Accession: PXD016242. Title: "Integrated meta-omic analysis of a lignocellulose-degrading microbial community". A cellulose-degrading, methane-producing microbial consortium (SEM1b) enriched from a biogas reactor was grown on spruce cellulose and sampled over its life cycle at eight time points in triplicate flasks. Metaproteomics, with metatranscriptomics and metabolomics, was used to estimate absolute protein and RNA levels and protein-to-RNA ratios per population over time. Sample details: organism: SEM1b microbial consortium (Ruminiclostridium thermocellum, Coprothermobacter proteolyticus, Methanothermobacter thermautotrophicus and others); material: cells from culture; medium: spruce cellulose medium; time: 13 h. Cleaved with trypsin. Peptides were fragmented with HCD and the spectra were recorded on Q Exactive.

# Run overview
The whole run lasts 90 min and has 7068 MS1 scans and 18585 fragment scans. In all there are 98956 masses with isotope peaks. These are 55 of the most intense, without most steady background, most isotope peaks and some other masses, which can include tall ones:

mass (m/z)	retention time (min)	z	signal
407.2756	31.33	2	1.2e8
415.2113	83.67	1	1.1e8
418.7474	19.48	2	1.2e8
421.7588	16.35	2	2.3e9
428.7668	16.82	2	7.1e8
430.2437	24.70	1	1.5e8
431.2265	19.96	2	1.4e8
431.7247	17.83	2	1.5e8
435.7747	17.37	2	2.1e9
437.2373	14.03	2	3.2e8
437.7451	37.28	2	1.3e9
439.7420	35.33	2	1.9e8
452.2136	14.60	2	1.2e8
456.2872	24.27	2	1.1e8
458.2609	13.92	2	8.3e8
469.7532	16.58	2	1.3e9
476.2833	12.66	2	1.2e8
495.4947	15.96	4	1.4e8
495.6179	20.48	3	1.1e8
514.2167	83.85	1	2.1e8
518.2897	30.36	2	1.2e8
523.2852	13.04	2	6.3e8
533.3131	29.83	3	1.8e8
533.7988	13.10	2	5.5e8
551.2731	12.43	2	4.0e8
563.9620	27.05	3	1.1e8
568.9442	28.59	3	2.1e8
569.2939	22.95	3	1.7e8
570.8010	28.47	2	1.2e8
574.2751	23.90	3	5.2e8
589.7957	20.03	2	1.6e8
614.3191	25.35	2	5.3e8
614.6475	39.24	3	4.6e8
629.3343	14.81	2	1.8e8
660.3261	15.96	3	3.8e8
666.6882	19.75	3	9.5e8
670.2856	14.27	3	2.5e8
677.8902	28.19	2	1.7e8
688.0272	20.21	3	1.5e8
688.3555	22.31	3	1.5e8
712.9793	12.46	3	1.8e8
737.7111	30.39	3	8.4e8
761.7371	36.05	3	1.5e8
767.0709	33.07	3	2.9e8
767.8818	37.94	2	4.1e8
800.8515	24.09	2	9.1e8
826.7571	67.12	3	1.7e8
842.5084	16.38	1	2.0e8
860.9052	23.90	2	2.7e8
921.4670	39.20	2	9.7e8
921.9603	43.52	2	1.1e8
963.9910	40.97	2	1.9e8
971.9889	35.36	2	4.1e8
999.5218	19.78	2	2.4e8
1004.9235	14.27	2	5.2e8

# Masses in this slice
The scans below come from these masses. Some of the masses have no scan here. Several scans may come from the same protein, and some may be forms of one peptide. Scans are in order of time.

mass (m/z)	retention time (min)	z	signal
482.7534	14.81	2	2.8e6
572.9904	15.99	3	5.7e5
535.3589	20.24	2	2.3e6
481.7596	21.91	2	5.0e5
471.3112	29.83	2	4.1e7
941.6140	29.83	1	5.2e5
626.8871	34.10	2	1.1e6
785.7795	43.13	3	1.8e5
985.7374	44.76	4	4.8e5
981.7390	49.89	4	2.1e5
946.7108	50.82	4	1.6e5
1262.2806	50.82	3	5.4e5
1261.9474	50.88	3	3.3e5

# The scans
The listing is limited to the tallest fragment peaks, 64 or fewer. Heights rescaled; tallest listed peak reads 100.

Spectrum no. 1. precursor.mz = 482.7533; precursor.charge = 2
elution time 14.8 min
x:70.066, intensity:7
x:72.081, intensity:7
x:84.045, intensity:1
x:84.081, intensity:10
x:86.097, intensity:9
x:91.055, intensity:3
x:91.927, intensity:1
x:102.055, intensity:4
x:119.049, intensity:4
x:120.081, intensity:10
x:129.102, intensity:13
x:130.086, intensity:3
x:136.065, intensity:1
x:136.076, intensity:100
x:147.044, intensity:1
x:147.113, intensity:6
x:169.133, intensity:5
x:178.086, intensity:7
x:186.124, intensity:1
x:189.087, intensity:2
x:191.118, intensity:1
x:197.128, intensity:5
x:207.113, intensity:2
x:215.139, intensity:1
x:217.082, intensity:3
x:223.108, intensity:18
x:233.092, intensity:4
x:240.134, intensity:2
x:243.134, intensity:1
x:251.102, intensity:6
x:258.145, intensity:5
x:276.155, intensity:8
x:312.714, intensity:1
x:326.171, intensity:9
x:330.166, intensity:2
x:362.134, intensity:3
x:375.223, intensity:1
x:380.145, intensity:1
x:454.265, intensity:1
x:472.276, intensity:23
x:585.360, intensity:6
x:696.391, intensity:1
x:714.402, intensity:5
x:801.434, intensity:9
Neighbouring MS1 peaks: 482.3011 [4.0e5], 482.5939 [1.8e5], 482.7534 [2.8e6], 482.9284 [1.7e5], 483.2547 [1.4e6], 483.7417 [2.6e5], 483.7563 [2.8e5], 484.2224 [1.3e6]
Ions assigned: 70.066 is immonium P | 72.081 is immonium V | 84.045 is immonium E-H2O | 84.081 is immonium K-NH3 | 86.097 is immonium L/I | 102.055 is immonium E | 129.102 is y_1-H2O+ | 130.086 is y_1-NH3+ | 136.076 is immonium Y | 147.113 is y_1+ | 189.087 is internal SE-CO | 215.139 is internal EL-CO | 217.082 is internal SE | 223.108 is a_2+ | 233.092 is b_2-H2O+ | 243.134 is internal EL | 251.102 is b_2+ | 326.171 is internal PEV | 330.166 is internal SEL | 362.134 is b_3-H2O+ | 375.223 is y_3+ | 380.145 is b_3+ | 454.265 is y_4-H2O+ | 472.276 is y_4+ | 585.360 is y_5+ | 696.391 is y_6-H2O+ | 714.402 is y_6+ | 801.434 is y_7+
ID: YSELPEVK
Match confidence: 60%
Competing matches: YSLEPEVK - 15%

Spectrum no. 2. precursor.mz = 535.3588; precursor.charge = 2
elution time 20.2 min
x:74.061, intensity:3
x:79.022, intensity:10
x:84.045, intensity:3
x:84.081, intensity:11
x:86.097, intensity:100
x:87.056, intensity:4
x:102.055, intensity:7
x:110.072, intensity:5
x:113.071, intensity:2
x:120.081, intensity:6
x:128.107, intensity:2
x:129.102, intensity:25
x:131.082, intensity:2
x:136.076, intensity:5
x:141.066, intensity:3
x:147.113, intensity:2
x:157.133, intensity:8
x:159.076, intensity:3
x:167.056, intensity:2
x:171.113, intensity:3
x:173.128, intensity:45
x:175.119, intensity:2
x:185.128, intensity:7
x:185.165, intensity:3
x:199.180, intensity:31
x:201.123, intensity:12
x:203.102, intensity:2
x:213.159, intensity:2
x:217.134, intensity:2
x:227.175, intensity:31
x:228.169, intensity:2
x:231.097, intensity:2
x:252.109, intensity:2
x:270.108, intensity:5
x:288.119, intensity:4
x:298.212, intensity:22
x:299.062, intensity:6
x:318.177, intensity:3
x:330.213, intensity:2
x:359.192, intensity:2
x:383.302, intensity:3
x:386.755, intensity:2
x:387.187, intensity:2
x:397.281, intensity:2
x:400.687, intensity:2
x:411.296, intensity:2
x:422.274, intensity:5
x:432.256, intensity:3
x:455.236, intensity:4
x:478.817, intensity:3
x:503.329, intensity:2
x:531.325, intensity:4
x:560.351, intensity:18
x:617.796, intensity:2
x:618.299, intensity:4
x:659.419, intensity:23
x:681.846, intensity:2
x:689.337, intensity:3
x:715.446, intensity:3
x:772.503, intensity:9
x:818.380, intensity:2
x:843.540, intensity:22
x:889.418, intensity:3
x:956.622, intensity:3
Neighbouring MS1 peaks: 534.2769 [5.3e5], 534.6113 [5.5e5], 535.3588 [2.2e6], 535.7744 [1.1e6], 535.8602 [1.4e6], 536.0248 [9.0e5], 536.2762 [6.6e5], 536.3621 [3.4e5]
Ions assigned: 84.081 is immonium K-NH3 | 86.097 is immonium L/I | 129.102 is y_1-H2O+ | 147.113 is y_1+ | 157.133 is internal LA-CO | 173.128 is internal SL-CO | 185.128 is internal LA | 185.165 is internal IV-CO | 199.180 is a_2+ | 201.123 is internal SL | 213.159 is internal IV | 227.175 is b_2+ | 298.212 is b_3+ | 330.213 is y_6++ | 383.302 is a_4+ | 386.755 is y_7++ | 397.281 is internal LAIV | 411.296 is b_4+ | 422.274 is y_8++ | 478.817 is y_9++ | 503.329 is y_4+ | 560.351 is y_5+ | 659.419 is y_6+ | 772.503 is y_7+ | 843.540 is y_8+ | 956.622 is y_9+
ID: ILAIVGSLRK
Match confidence: 98%
Competing matches: -

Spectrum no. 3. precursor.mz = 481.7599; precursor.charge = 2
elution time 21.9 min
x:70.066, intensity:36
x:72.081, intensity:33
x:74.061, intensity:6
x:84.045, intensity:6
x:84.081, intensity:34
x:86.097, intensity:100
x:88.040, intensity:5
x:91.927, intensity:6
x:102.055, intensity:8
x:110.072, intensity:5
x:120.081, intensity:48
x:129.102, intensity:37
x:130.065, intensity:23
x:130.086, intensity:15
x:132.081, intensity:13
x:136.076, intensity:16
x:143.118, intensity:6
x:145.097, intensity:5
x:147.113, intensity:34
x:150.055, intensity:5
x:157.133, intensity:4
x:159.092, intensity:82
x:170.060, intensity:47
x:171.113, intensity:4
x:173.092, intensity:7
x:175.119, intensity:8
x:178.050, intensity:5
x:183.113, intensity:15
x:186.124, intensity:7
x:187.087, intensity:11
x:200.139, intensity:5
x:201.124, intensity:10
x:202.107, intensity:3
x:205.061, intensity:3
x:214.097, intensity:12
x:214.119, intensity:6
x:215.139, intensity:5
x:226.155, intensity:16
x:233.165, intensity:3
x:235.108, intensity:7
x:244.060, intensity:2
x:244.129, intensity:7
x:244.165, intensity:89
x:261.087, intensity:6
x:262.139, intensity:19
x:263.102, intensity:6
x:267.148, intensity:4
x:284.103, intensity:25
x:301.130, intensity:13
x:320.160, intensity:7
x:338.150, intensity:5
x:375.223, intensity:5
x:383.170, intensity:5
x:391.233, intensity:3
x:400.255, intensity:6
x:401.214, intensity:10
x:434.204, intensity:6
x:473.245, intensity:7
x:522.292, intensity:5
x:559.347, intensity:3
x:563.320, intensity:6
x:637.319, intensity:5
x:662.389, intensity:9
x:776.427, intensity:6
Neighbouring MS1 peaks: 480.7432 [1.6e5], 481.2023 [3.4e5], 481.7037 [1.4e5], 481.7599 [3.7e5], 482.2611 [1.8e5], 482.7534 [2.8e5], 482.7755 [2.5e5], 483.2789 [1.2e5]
Ions assigned: 70.066 is immonium P | 72.081 is immonium V | 84.081 is immonium K-NH3 | 129.102 is y_1-H2O+ | 130.086 is y_1-NH3+ | 136.076 is immonium Y | 147.113 is y_1+ | 159.092 is immonium W | 226.155 is y_2-H2O+ | 244.165 is y_2+ | 284.103 is b_2-NH3+ | 301.130 is b_2+ | 320.160 is internal VYG | 383.170 is b_3-NH3+ | 400.255 is y_4+ | 434.204 is internal NVYG | 473.245 is precursor-NH3++ | 563.320 is y_5+ | 662.389 is y_6+ | 776.427 is y_7+
ID: WNVYGVPK
Match confidence: 99%
Competing matches: -

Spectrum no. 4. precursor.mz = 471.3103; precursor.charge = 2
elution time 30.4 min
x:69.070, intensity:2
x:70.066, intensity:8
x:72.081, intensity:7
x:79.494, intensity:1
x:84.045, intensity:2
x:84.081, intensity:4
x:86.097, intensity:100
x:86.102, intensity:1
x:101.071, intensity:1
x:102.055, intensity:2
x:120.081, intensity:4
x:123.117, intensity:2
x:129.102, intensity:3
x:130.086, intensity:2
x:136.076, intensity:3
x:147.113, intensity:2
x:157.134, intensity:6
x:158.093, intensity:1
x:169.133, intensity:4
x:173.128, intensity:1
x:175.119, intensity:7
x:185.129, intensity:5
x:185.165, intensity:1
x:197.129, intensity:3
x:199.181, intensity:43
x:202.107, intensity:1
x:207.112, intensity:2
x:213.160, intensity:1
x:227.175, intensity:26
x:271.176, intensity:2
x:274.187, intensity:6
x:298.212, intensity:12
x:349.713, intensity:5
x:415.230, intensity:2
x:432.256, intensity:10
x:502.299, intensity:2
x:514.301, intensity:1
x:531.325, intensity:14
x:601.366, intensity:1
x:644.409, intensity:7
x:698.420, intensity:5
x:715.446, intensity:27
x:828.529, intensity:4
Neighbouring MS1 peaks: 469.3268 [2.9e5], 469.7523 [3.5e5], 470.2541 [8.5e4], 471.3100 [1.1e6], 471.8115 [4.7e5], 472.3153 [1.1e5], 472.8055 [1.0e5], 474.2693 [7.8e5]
Against scan 2, this peptide measures about 128.10 Da lighter. The peaks in common include that scan's b_2+ and b_3+. Moved by the same mass: scan 2's y_5+ to 432.256 (y_4+ here), y_6+ to 531.325 (y_5+ here), y_7+ to 644.409 (y_6+ here), y_8+ to 715.446 (y_7+ here), y_9+ to 828.529 (y_8+ here).
Ions assigned: 72.081 is immonium V | 86.097 is immonium L/I | 157.134 is internal LA-CO | 158.093 is y_1-NH3+ | 175.119 is y_1+ | 185.129 is internal LA | 185.165 is internal IV-CO | 199.181 is a_2+ | 213.160 is internal IV | 227.175 is b_2+ | 271.176 is y_2-NH3+ | 298.212 is b_3+ | 349.713 is y_7-NH3++ | 415.230 is y_4-NH3+ | 432.256 is y_4+ | 514.301 is y_5-NH3+ | 531.325 is y_5+ | 644.409 is y_6+ | 698.420 is y_7-NH3+ | 715.446 is y_7+ | 828.529 is y_8+
ID: ILAIVGSLR
Match confidence: 99%
Competing matches: -

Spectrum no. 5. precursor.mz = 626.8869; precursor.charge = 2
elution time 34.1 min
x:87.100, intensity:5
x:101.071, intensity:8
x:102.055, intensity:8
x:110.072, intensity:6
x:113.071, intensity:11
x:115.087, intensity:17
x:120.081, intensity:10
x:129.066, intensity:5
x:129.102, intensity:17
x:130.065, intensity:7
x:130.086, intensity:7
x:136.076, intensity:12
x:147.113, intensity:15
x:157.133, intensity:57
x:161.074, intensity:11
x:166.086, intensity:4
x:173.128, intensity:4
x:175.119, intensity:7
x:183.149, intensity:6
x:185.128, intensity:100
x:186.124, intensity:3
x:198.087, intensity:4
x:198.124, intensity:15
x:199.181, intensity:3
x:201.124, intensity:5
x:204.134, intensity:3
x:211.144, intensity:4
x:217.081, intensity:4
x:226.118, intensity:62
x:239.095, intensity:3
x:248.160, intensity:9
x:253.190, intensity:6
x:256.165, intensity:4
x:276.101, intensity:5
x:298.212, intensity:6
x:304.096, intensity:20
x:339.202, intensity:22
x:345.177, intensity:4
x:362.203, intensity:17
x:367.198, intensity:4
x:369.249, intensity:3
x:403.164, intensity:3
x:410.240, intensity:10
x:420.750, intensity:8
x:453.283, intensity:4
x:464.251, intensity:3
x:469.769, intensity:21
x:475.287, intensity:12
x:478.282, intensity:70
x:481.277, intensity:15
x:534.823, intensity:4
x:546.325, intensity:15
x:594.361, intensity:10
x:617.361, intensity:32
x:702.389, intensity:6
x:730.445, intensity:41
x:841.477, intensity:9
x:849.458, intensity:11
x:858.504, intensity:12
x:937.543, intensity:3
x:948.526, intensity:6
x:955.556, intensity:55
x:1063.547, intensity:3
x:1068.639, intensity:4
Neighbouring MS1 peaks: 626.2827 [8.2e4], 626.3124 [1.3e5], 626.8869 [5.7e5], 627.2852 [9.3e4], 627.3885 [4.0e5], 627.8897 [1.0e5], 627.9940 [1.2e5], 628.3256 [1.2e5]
Ions assigned: 101.071 is immonium Q | 129.102 is y_1-H2O+ | 130.086 is y_1-NH3+ | 147.113 is y_1+ | 157.133 is a_2+ | 183.149 is internal LP-CO | 185.128 is b_2+ | 198.124 is internal PQ-CO | 211.144 is internal LP | 226.118 is internal PQ | 248.160 is y_2+ | 256.165 is internal LAA | 298.212 is b_3+ | 339.202 is internal LPQ | 345.177 is y_3-NH3+ | 362.203 is y_3+ | 369.249 is internal LAAI | 410.240 is internal PQLA | 420.750 is y_8-H2O++ | 469.769 is y_9-NH3++ | 475.287 is y_4+ | 478.282 is y_9++ | 481.277 is internal PQLAA | 534.823 is y_10++ | 546.325 is y_5+ | 594.361 is internal PQLAAI | 617.361 is y_6+ | 730.445 is y_7+ | 841.477 is y_8-NH3+ | 858.504 is y_8+ | 937.543 is y_9-H2O+ | 955.556 is y_9+ | 1068.639 is y_10+
ID: ALLPQLAAINTK
Match confidence: 99%
Competing matches: -

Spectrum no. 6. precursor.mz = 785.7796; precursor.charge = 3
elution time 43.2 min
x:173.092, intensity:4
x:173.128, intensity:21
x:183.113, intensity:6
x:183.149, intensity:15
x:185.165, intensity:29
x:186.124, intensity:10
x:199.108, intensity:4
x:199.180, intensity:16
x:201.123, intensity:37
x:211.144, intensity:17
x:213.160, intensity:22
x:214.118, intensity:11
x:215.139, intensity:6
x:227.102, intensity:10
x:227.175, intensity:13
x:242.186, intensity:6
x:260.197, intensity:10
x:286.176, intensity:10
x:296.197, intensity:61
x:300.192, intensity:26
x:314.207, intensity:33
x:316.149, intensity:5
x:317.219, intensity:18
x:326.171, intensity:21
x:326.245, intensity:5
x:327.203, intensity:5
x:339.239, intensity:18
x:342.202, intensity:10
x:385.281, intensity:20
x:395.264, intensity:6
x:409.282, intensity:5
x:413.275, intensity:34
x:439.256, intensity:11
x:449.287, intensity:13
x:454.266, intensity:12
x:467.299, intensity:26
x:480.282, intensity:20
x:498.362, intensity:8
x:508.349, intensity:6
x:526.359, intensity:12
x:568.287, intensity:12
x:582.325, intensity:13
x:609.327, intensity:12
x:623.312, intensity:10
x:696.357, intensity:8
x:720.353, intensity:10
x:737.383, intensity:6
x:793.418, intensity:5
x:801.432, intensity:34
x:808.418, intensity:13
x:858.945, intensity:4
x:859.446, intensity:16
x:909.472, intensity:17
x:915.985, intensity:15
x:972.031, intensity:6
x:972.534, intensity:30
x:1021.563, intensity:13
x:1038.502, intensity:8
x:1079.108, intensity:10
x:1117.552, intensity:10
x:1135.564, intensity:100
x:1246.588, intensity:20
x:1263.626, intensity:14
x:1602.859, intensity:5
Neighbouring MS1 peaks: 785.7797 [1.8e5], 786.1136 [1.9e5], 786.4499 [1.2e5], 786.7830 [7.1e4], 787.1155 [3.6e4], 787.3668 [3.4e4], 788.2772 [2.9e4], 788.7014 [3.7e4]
Ions assigned: 173.092 is internal TA | 173.128 is a_2+ | 183.113 is b_2-H2O+ | 183.149 is internal PL-CO | 185.165 is internal LV-CO | 199.108 is internal PE-CO | 199.180 is internal LI-CO | 201.123 is b_2+ | 211.144 is internal PL | 213.160 is internal LV | 227.102 is internal PE | 227.175 is internal LI | 242.186 is y_2-H2O+ | 260.197 is y_2+ | 296.197 is b_3-H2O+ | 300.192 is y_3-NH3+ | 314.207 is b_3+ | 317.219 is y_3+ | 326.171 is internal IDP | 326.245 is internal LVL | 339.239 is internal PLK | 342.202 is internal LID | 385.281 is a_4+ | 395.264 is b_4-H2O+ | 413.275 is b_4+ | 439.256 is internal LIDP | 454.266 is internal DPLK | 467.299 is internal PLKQ | 480.282 is y_4+ | 498.362 is a_5+ | 508.349 is b_5-H2O+ | 526.359 is b_5+ | 568.287 is y_10++ | 609.327 is y_5+ | 623.312 is y_11-H2O++ | 696.357 is y_12++ | 720.353 is y_6-NH3+ | 737.383 is y_6+ | 801.432 is y_14++ | 808.418 is y_7+ | 858.945 is y_15++ | 909.472 is y_8+ | 972.031 is y_17++ | 1021.563 is y_18++ | 1038.502 is y_9+ | 1117.552 is y_10-H2O+ | 1135.564 is y_10+ | 1246.588 is y_11-NH3+ | 1263.626 is y_11+
ID: LSLVLIDPLKQPETAQEYGLK
Match confidence: 99%
Competing matches: -

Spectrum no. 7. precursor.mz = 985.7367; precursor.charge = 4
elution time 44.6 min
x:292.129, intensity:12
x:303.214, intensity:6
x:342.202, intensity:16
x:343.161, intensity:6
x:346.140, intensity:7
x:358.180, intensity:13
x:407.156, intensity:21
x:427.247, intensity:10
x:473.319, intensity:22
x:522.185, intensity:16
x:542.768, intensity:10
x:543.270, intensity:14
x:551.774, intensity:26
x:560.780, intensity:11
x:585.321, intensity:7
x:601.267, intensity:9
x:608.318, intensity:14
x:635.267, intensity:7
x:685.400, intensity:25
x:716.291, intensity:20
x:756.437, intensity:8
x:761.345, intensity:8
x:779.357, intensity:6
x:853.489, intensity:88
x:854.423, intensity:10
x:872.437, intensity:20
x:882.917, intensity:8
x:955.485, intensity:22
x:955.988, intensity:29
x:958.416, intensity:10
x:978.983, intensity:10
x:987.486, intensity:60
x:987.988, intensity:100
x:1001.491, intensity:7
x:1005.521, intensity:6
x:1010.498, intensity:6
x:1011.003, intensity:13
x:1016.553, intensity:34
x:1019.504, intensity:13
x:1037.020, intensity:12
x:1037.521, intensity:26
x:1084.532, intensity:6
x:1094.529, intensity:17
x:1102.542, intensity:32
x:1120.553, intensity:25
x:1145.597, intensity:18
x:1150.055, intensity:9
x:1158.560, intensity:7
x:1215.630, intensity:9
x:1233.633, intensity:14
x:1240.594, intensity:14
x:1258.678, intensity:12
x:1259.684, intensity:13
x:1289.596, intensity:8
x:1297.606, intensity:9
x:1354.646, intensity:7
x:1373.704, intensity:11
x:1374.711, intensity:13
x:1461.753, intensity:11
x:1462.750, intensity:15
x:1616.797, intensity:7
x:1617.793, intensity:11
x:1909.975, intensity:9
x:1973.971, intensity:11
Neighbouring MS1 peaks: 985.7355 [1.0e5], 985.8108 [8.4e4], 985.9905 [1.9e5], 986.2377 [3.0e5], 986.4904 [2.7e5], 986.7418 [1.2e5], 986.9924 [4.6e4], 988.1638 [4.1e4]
Ions assigned: 292.129 is internal YQ | 303.214 is y_2+ | 342.202 is b_3+ | 343.161 is internal QDV | 358.180 is internal PLM[Oxidation] | 407.156 is internal DYQ | 427.247 is y_8++ | 473.319 is y_4+ | 522.185 is internal DYQD | 551.774 is b_10-H2O++ | 560.780 is b_10++ | 585.321 is b_5+ | 601.267 is internal PLM[Oxidation]NE | 608.318 is b_11-H2O++ | 685.400 is y_6+ | 716.291 is internal PLM[Oxidation]NED | 756.437 is y_7+ | 853.489 is y_8+ | 854.423 is b_8-H2O+ | 872.437 is b_8+ | 955.485 is y_17-CH4SO++ | 955.988 is y_17-CH4SO++ isotope | 987.486 is y_17++ | 987.988 is y_17++ isotope | 1001.491 is b_9-H2O+ | 1016.553 is y_9+ | 1019.504 is b_9+ | 1037.020 is y_18++ | 1037.521 is y_18++ isotope | 1094.529 is y_19++ | 1102.542 is b_10-H2O+ | 1120.553 is b_10+ | 1145.597 is y_10+ | 1150.055 is y_20-NH3++ | 1158.560 is y_20++ | 1215.630 is b_11-H2O+ | 1233.633 is b_11+ | 1258.678 is y_11+ | 1259.684 is y_11+ isotope | 1297.606 is y_22++ | 1373.704 is y_12+ | 1374.711 is y_12+ isotope | 1461.753 is b_13+ | 1462.750 is b_13+ isotope | 1616.797 is y_14+ | 1617.793 is y_14+ isotope | 1909.975 is y_17-CH4SO+ | 1973.971 is y_17+
ID: EIVKDTADFTLLDYQDVPLM[Oxidation]NEDIEYPAPDAVKR
Match confidence: 99%
Competing matches: -

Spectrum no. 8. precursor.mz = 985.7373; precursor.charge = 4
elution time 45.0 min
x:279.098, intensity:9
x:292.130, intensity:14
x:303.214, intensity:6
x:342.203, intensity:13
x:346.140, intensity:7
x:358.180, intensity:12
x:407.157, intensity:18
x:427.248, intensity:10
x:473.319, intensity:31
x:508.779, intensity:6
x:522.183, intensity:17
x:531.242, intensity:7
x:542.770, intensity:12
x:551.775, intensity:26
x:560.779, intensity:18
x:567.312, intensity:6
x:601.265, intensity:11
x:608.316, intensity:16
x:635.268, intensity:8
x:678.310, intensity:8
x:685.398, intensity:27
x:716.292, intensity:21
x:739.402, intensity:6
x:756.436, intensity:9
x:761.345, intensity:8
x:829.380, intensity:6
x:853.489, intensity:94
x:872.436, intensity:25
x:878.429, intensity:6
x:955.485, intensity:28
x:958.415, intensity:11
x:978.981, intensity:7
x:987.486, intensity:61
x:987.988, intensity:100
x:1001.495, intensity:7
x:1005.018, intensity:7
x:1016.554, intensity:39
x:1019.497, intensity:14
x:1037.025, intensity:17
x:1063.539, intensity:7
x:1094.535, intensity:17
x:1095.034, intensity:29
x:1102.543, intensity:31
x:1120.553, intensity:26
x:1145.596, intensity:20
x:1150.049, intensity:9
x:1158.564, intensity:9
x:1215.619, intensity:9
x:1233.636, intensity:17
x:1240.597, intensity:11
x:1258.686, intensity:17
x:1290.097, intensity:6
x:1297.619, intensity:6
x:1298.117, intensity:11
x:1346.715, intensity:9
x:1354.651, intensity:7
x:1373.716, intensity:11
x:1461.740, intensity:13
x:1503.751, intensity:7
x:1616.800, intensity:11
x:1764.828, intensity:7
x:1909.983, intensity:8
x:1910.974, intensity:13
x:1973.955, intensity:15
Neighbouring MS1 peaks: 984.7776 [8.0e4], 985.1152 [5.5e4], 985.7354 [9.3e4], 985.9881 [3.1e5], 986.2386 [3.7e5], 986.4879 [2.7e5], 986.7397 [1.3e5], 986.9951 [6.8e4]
The same precursor as scan 7 and at about the same time. The peaks in common include scan 7's y_12+, y_14+, y_17+, y_17++, y_18++, y_19++, y_20++ and y_22++.
Ions assigned: 279.098 is internal DY | 292.130 is internal YQ | 303.214 is y_2+ | 342.203 is b_3+ | 358.180 is internal PLM[Oxidation] | 407.157 is internal DYQ | 427.248 is y_8++ | 473.319 is y_4+ | 508.779 is y_9++ | 522.183 is internal DYQD | 551.775 is b_10-H2O++ | 560.779 is b_10++ | 567.312 is b_5-H2O+ | 601.265 is internal PLM[Oxidation]NE | 608.316 is b_11-H2O++ | 685.398 is y_6+ | 716.292 is internal PLM[Oxidation]NED | 739.402 is b_7-H2O+ | 756.436 is y_7+ | 853.489 is y_8+ | 872.436 is b_8+ | 955.485 is y_17-CH4SO++ | 978.981 is y_17-NH3++ | 987.486 is y_17++ | 987.988 is y_17++ isotope | 1001.495 is b_9-H2O+ | 1005.018 is y_18-CH4SO++ | 1016.554 is y_9+ | 1019.497 is b_9+ | 1037.025 is y_18++ | 1094.535 is y_19++ | 1095.034 is y_19++ isotope | 1102.543 is b_10-H2O+ | 1120.553 is b_10+ | 1145.596 is y_10+ | 1150.049 is y_20-NH3++ | 1158.564 is y_20++ | 1215.619 is b_11-H2O+ | 1233.636 is b_11+ | 1258.686 is y_11+ | 1297.619 is y_22++ | 1298.117 is y_22++ isotope | 1346.715 is b_12+ | 1373.716 is y_12+ | 1461.740 is b_13+ | 1616.800 is y_14+ | 1973.955 is y_17+
ID: EIVKDTADFTLLDYQDVPLM[Oxidation]NEDIEYPAPDAVKR
Match confidence: 99%
Competing matches: -

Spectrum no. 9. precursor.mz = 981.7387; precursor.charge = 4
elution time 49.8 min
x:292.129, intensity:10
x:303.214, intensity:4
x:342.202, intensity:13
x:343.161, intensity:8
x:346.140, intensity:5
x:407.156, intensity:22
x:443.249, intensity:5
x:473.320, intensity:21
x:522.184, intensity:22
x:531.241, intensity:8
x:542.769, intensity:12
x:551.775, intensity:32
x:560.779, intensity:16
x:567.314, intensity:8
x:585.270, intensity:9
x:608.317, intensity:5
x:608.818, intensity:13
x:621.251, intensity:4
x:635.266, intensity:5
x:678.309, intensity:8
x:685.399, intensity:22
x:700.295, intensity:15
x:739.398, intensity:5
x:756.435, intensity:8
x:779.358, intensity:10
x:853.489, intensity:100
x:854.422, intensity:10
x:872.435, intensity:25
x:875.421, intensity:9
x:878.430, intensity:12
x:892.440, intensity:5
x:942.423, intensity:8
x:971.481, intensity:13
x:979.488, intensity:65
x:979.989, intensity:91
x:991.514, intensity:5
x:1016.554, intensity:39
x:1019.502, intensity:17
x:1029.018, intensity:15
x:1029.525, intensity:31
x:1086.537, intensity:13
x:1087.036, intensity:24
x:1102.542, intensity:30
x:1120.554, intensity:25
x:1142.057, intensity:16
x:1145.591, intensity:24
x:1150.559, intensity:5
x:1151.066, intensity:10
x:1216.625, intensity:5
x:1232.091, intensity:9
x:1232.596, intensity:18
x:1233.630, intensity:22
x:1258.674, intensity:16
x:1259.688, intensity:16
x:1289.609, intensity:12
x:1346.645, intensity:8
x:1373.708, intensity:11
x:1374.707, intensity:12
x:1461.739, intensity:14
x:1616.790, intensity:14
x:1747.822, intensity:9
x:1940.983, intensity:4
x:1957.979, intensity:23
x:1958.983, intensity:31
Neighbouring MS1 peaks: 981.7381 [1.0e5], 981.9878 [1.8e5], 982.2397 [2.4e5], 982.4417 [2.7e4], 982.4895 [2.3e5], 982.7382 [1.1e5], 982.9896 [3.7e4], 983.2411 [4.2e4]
Compared with scan 7, the neutral mass is about 15.99 Da lighter. Recurring here: that scan's y_6+, y_7+, y_8+, y_9+, y_10+, y_11+, y_12+ and y_14+. Moved by the same mass, divided by the ion's charge: that scan's y_17+ to 1957.979, y_17++ to 979.488, y_18++ to 1029.018, y_19++ to 1086.537, y_20++ to 1150.559.
Ions assigned: 292.129 is internal YQ | 303.214 is y_2+ | 342.202 is b_3+ | 343.161 is internal QDV | 407.156 is internal DYQ | 443.249 is internal TLLD | 473.320 is y_4+ | 522.184 is internal DYQD | 551.775 is b_10-H2O++ | 560.779 is b_10++ | 567.314 is b_5-H2O+ | 585.270 is internal PLMNE | 608.317 is b_11-H2O++ | 608.818 is b_11-NH3++ | 685.399 is y_6+ | 700.295 is internal PLMNED | 739.398 is b_7-H2O+ | 756.435 is y_7+ | 853.489 is y_8+ | 854.422 is b_8-H2O+ | 872.435 is b_8+ | 979.488 is y_17++ | 979.989 is y_17++ isotope | 991.514 is a_9+ | 1016.554 is y_9+ | 1019.502 is b_9+ | 1029.018 is y_18++ | 1029.525 is y_18++ isotope | 1086.537 is y_19++ | 1087.036 is y_19++ isotope | 1102.542 is b_10-H2O+ | 1120.554 is b_10+ | 1142.057 is y_20-NH3++ | 1145.591 is y_10+ | 1150.559 is y_20++ | 1151.066 is y_20++ isotope | 1216.625 is b_11-NH3+ | 1232.091 is y_21++ | 1232.596 is y_21++ isotope | 1233.630 is b_11+ | 1258.674 is y_11+ | 1259.688 is y_11+ isotope | 1289.609 is y_22++ | 1373.708 is y_12+ | 1374.707 is y_12+ isotope | 1461.739 is b_13+ | 1616.790 is y_14+ | 1747.822 is y_15+ | 1957.979 is y_17+ | 1958.983 is y_17+ isotope
ID: EIVKDTADFTLLDYQDVPLMNEDIEYPAPDAVKR
Match confidence: 99%
Competing matches: -

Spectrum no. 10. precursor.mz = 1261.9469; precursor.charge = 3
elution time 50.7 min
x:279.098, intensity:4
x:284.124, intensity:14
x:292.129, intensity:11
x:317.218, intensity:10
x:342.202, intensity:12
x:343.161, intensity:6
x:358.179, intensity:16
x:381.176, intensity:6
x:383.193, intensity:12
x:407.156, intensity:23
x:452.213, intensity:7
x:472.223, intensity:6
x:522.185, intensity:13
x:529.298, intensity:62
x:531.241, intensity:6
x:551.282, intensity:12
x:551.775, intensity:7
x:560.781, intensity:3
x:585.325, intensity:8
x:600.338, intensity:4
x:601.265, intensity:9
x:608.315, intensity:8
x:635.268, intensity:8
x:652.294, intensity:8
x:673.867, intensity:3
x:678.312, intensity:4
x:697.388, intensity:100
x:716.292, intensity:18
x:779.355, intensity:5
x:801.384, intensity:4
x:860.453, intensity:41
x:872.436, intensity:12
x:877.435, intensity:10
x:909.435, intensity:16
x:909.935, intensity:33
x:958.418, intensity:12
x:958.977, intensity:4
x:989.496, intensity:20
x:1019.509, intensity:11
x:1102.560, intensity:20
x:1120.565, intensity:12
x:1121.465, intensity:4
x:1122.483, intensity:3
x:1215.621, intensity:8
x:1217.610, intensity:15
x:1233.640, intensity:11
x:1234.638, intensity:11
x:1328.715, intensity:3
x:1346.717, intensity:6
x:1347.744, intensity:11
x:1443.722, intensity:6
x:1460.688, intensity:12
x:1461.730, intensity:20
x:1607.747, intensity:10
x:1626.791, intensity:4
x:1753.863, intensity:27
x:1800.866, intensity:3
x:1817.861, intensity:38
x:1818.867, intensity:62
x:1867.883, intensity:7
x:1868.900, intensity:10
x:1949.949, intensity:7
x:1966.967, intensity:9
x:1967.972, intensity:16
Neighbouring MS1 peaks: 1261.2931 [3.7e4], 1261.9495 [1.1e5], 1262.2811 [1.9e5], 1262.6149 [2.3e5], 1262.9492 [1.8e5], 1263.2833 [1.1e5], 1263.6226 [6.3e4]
Compared with scan 7, this peptide measures about 156.10 Da lighter. Recurring here: scan 7's b_3+, b_5+, b_8+, b_9+, b_10+, b_10++, b_11+ and b_13+. Shifted by that mass: scan 7's y_4+ to 317.218 (y_3+ here), y_6+ to 529.298 (y_5+ here), y_7+ to 600.338 (y_6+ here), y_8+ to 697.388 (y_7+ here), y_9+ to 860.453 (y_8+ here).
Ions assigned: 279.098 is internal DY | 284.124 is internal APD | 292.129 is internal YQ | 317.218 is y_3+ | 342.202 is b_3+ | 343.161 is internal QDV | 358.179 is internal PLM[Oxidation] | 381.176 is internal PAPD | 383.193 is internal PDAV | 407.156 is internal DYQ | 452.213 is internal PAPDA | 472.223 is internal PLM[Oxidation]N | 522.185 is internal DYQD | 529.298 is y_5+ | 551.282 is internal PAPDAV | 551.775 is b_10-H2O++ | 560.781 is b_10++ | 585.325 is b_5+ | 600.338 is y_6+ | 601.265 is internal PLM[Oxidation]NE | 608.315 is b_11-H2O++ | 673.867 is b_12++ | 697.388 is y_7+ | 716.292 is internal PLM[Oxidation]NED | 860.453 is y_8+ | 872.436 is b_8+ | 877.435 is y_16-CH4SO++ | 909.435 is y_16++ | 909.935 is y_16++ isotope | 958.977 is y_17++ | 989.496 is y_9+ | 1019.509 is b_9+ | 1120.565 is b_10+ | 1215.621 is b_11-H2O+ | 1217.610 is y_11+ | 1233.640 is b_11+ | 1234.638 is b_11+ isotope | 1328.715 is b_12-H2O+ | 1346.717 is b_12+ | 1443.722 is b_13-H2O+ | 1460.688 is y_13+ | 1461.730 is b_13+ | 1607.747 is y_14+ | 1753.863 is y_16-CH4SO+ | 1817.861 is y_16+ | 1818.867 is y_32-H2O++ | 1867.883 is b_16+ | 1868.900 is b_16+ isotope | 1949.949 is b_17-NH3+ | 1966.967 is b_17+ | 1967.972 is y_18-CH4SO+
ID: EIVKDTADFTLLDYQDVPLM[Oxidation]NEDIEYPAPDAVK
Match confidence: 99%
Competing matches: -

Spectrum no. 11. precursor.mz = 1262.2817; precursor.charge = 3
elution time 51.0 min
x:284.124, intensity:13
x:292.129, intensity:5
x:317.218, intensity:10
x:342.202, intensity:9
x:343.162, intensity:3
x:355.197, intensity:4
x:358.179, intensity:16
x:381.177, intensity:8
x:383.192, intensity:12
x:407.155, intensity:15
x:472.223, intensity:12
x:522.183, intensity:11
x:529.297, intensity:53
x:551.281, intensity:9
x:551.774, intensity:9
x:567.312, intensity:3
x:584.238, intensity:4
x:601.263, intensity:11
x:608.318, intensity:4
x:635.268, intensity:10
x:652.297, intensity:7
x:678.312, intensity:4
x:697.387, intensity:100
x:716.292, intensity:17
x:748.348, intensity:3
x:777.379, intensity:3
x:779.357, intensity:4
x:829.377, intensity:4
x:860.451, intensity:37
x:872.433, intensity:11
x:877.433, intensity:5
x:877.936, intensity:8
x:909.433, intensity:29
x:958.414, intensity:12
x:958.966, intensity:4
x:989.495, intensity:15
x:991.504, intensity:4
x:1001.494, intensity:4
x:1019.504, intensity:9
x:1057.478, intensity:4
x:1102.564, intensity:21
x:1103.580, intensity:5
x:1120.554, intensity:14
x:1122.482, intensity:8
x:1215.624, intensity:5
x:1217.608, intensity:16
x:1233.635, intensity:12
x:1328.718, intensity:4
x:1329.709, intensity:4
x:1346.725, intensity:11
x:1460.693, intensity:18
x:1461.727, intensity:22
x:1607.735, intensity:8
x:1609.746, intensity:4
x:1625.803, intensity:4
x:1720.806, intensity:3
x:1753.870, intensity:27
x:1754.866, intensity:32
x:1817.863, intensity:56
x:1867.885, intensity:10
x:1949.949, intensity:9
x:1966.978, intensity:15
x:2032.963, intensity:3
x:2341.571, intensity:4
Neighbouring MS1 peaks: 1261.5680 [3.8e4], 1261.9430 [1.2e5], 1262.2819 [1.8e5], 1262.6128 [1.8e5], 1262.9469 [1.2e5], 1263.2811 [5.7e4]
Ions assigned: 284.124 is internal APD | 292.129 is internal YQ | 317.218 is y_3+ | 342.202 is b_3+ | 343.162 is internal QDV | 358.179 is internal PLM[Oxidation] | 381.177 is internal PAPD | 383.192 is internal PDAV | 407.155 is internal DYQ | 472.223 is internal PLM[Oxidation]N | 522.183 is internal DYQD | 529.297 is y_5+ | 551.281 is internal PAPDAV | 551.774 is b_10-H2O++ | 567.312 is b_5-H2O+ | 601.263 is internal PLM[Oxidation]NE | 608.318 is b_11-H2O++ | 697.387 is y_7+ | 716.292 is internal PLM[Oxidation]NED | 860.451 is y_8+ | 872.433 is b_8+ | 877.433 is y_16-CH4SO++ | 877.936 is y_16-CH4SO++ isotope | 909.433 is y_16++ | 958.966 is y_17++ | 989.495 is y_9+ | 991.504 is a_9+ | 1001.494 is b_9-H2O+ | 1019.504 is b_9+ | 1102.564 is y_10+ | 1120.554 is b_10+ | 1215.624 is b_11-H2O+ | 1217.608 is y_11+ | 1233.635 is b_11+ | 1328.718 is b_12-H2O+ | 1329.709 is b_12-NH3+ | 1346.725 is b_12+ | 1460.693 is y_13+ | 1461.727 is b_13+ | 1607.735 is y_14+ | 1720.806 is y_15+ | 1753.870 is y_16-CH4SO+ | 1754.866 is y_16-CH4SO+ isotope | 1817.863 is y_16+ | 1867.885 is b_16+ | 1949.949 is b_17-NH3+ | 1966.978 is b_17+
ID: EIVKDTADFTLLDYQDVPLM[Oxidation]NEDIEYPAPDAVK via the M+1 peak
Match confidence: 98%
Competing matches: -

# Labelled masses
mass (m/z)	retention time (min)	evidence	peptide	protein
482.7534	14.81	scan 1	YSELPEVK (uncertain)	-
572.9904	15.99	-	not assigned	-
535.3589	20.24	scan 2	ILAIVGSLRK	NADPH-dependent FMN reductase (A3DFH3)
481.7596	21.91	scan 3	WNVYGVPK	Thioredoxin-like fold domain-containing protein (B5Y9M8)
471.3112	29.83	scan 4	ILAIVGSLR	NADPH-dependent FMN reductase (A3DFH3)
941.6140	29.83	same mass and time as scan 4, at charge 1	ILAIVGSLR	NADPH-dependent FMN reductase (A3DFH3)
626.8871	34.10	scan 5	ALLPQLAAINTK	Thioredoxin-like fold domain-containing protein (B5Y9M8)
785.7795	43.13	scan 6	LSLVLIDPLKQPETAQEYGLK	Thioredoxin-like fold domain-containing protein (B5Y9M8)
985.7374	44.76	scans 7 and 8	EIVKDTADFTLLDYQDVPLM[Oxidation]NEDIEYPAPDAVKR	NADPH-dependent FMN reductase (A3DFH3)
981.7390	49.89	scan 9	EIVKDTADFTLLDYQDVPLMNEDIEYPAPDAVKR	NADPH-dependent FMN reductase (A3DFH3)
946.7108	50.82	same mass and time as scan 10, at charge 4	EIVKDTADFTLLDYQDVPLM[Oxidation]NEDIEYPAPDAVK	NADPH-dependent FMN reductase (A3DFH3)
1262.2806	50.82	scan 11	EIVKDTADFTLLDYQDVPLM[Oxidation]NEDIEYPAPDAVK via the M+1 peak	NADPH-dependent FMN reductase (A3DFH3)
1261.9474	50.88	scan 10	EIVKDTADFTLLDYQDVPLM[Oxidation]NEDIEYPAPDAVK	NADPH-dependent FMN reductase (A3DFH3)

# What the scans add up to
- Scans 2, 4, 7, 8, 9, 10 and 11: 4 peptides of NADPH-dependent FMN reductase (Cthe_1473, A3DFH3, Acetivibrio thermocellus). These scans cover residues 6-15 and 28-61 of its 187 residues.
- Scans 3, 5 and 6: 3 peptides of Thioredoxin-like fold domain-containing protein (COPRO5265_1167, B5Y9M8, Coprothermobacter proteolyticus). These scans cover residues 62-82, 140-151 and 199-206 of its 233 residues.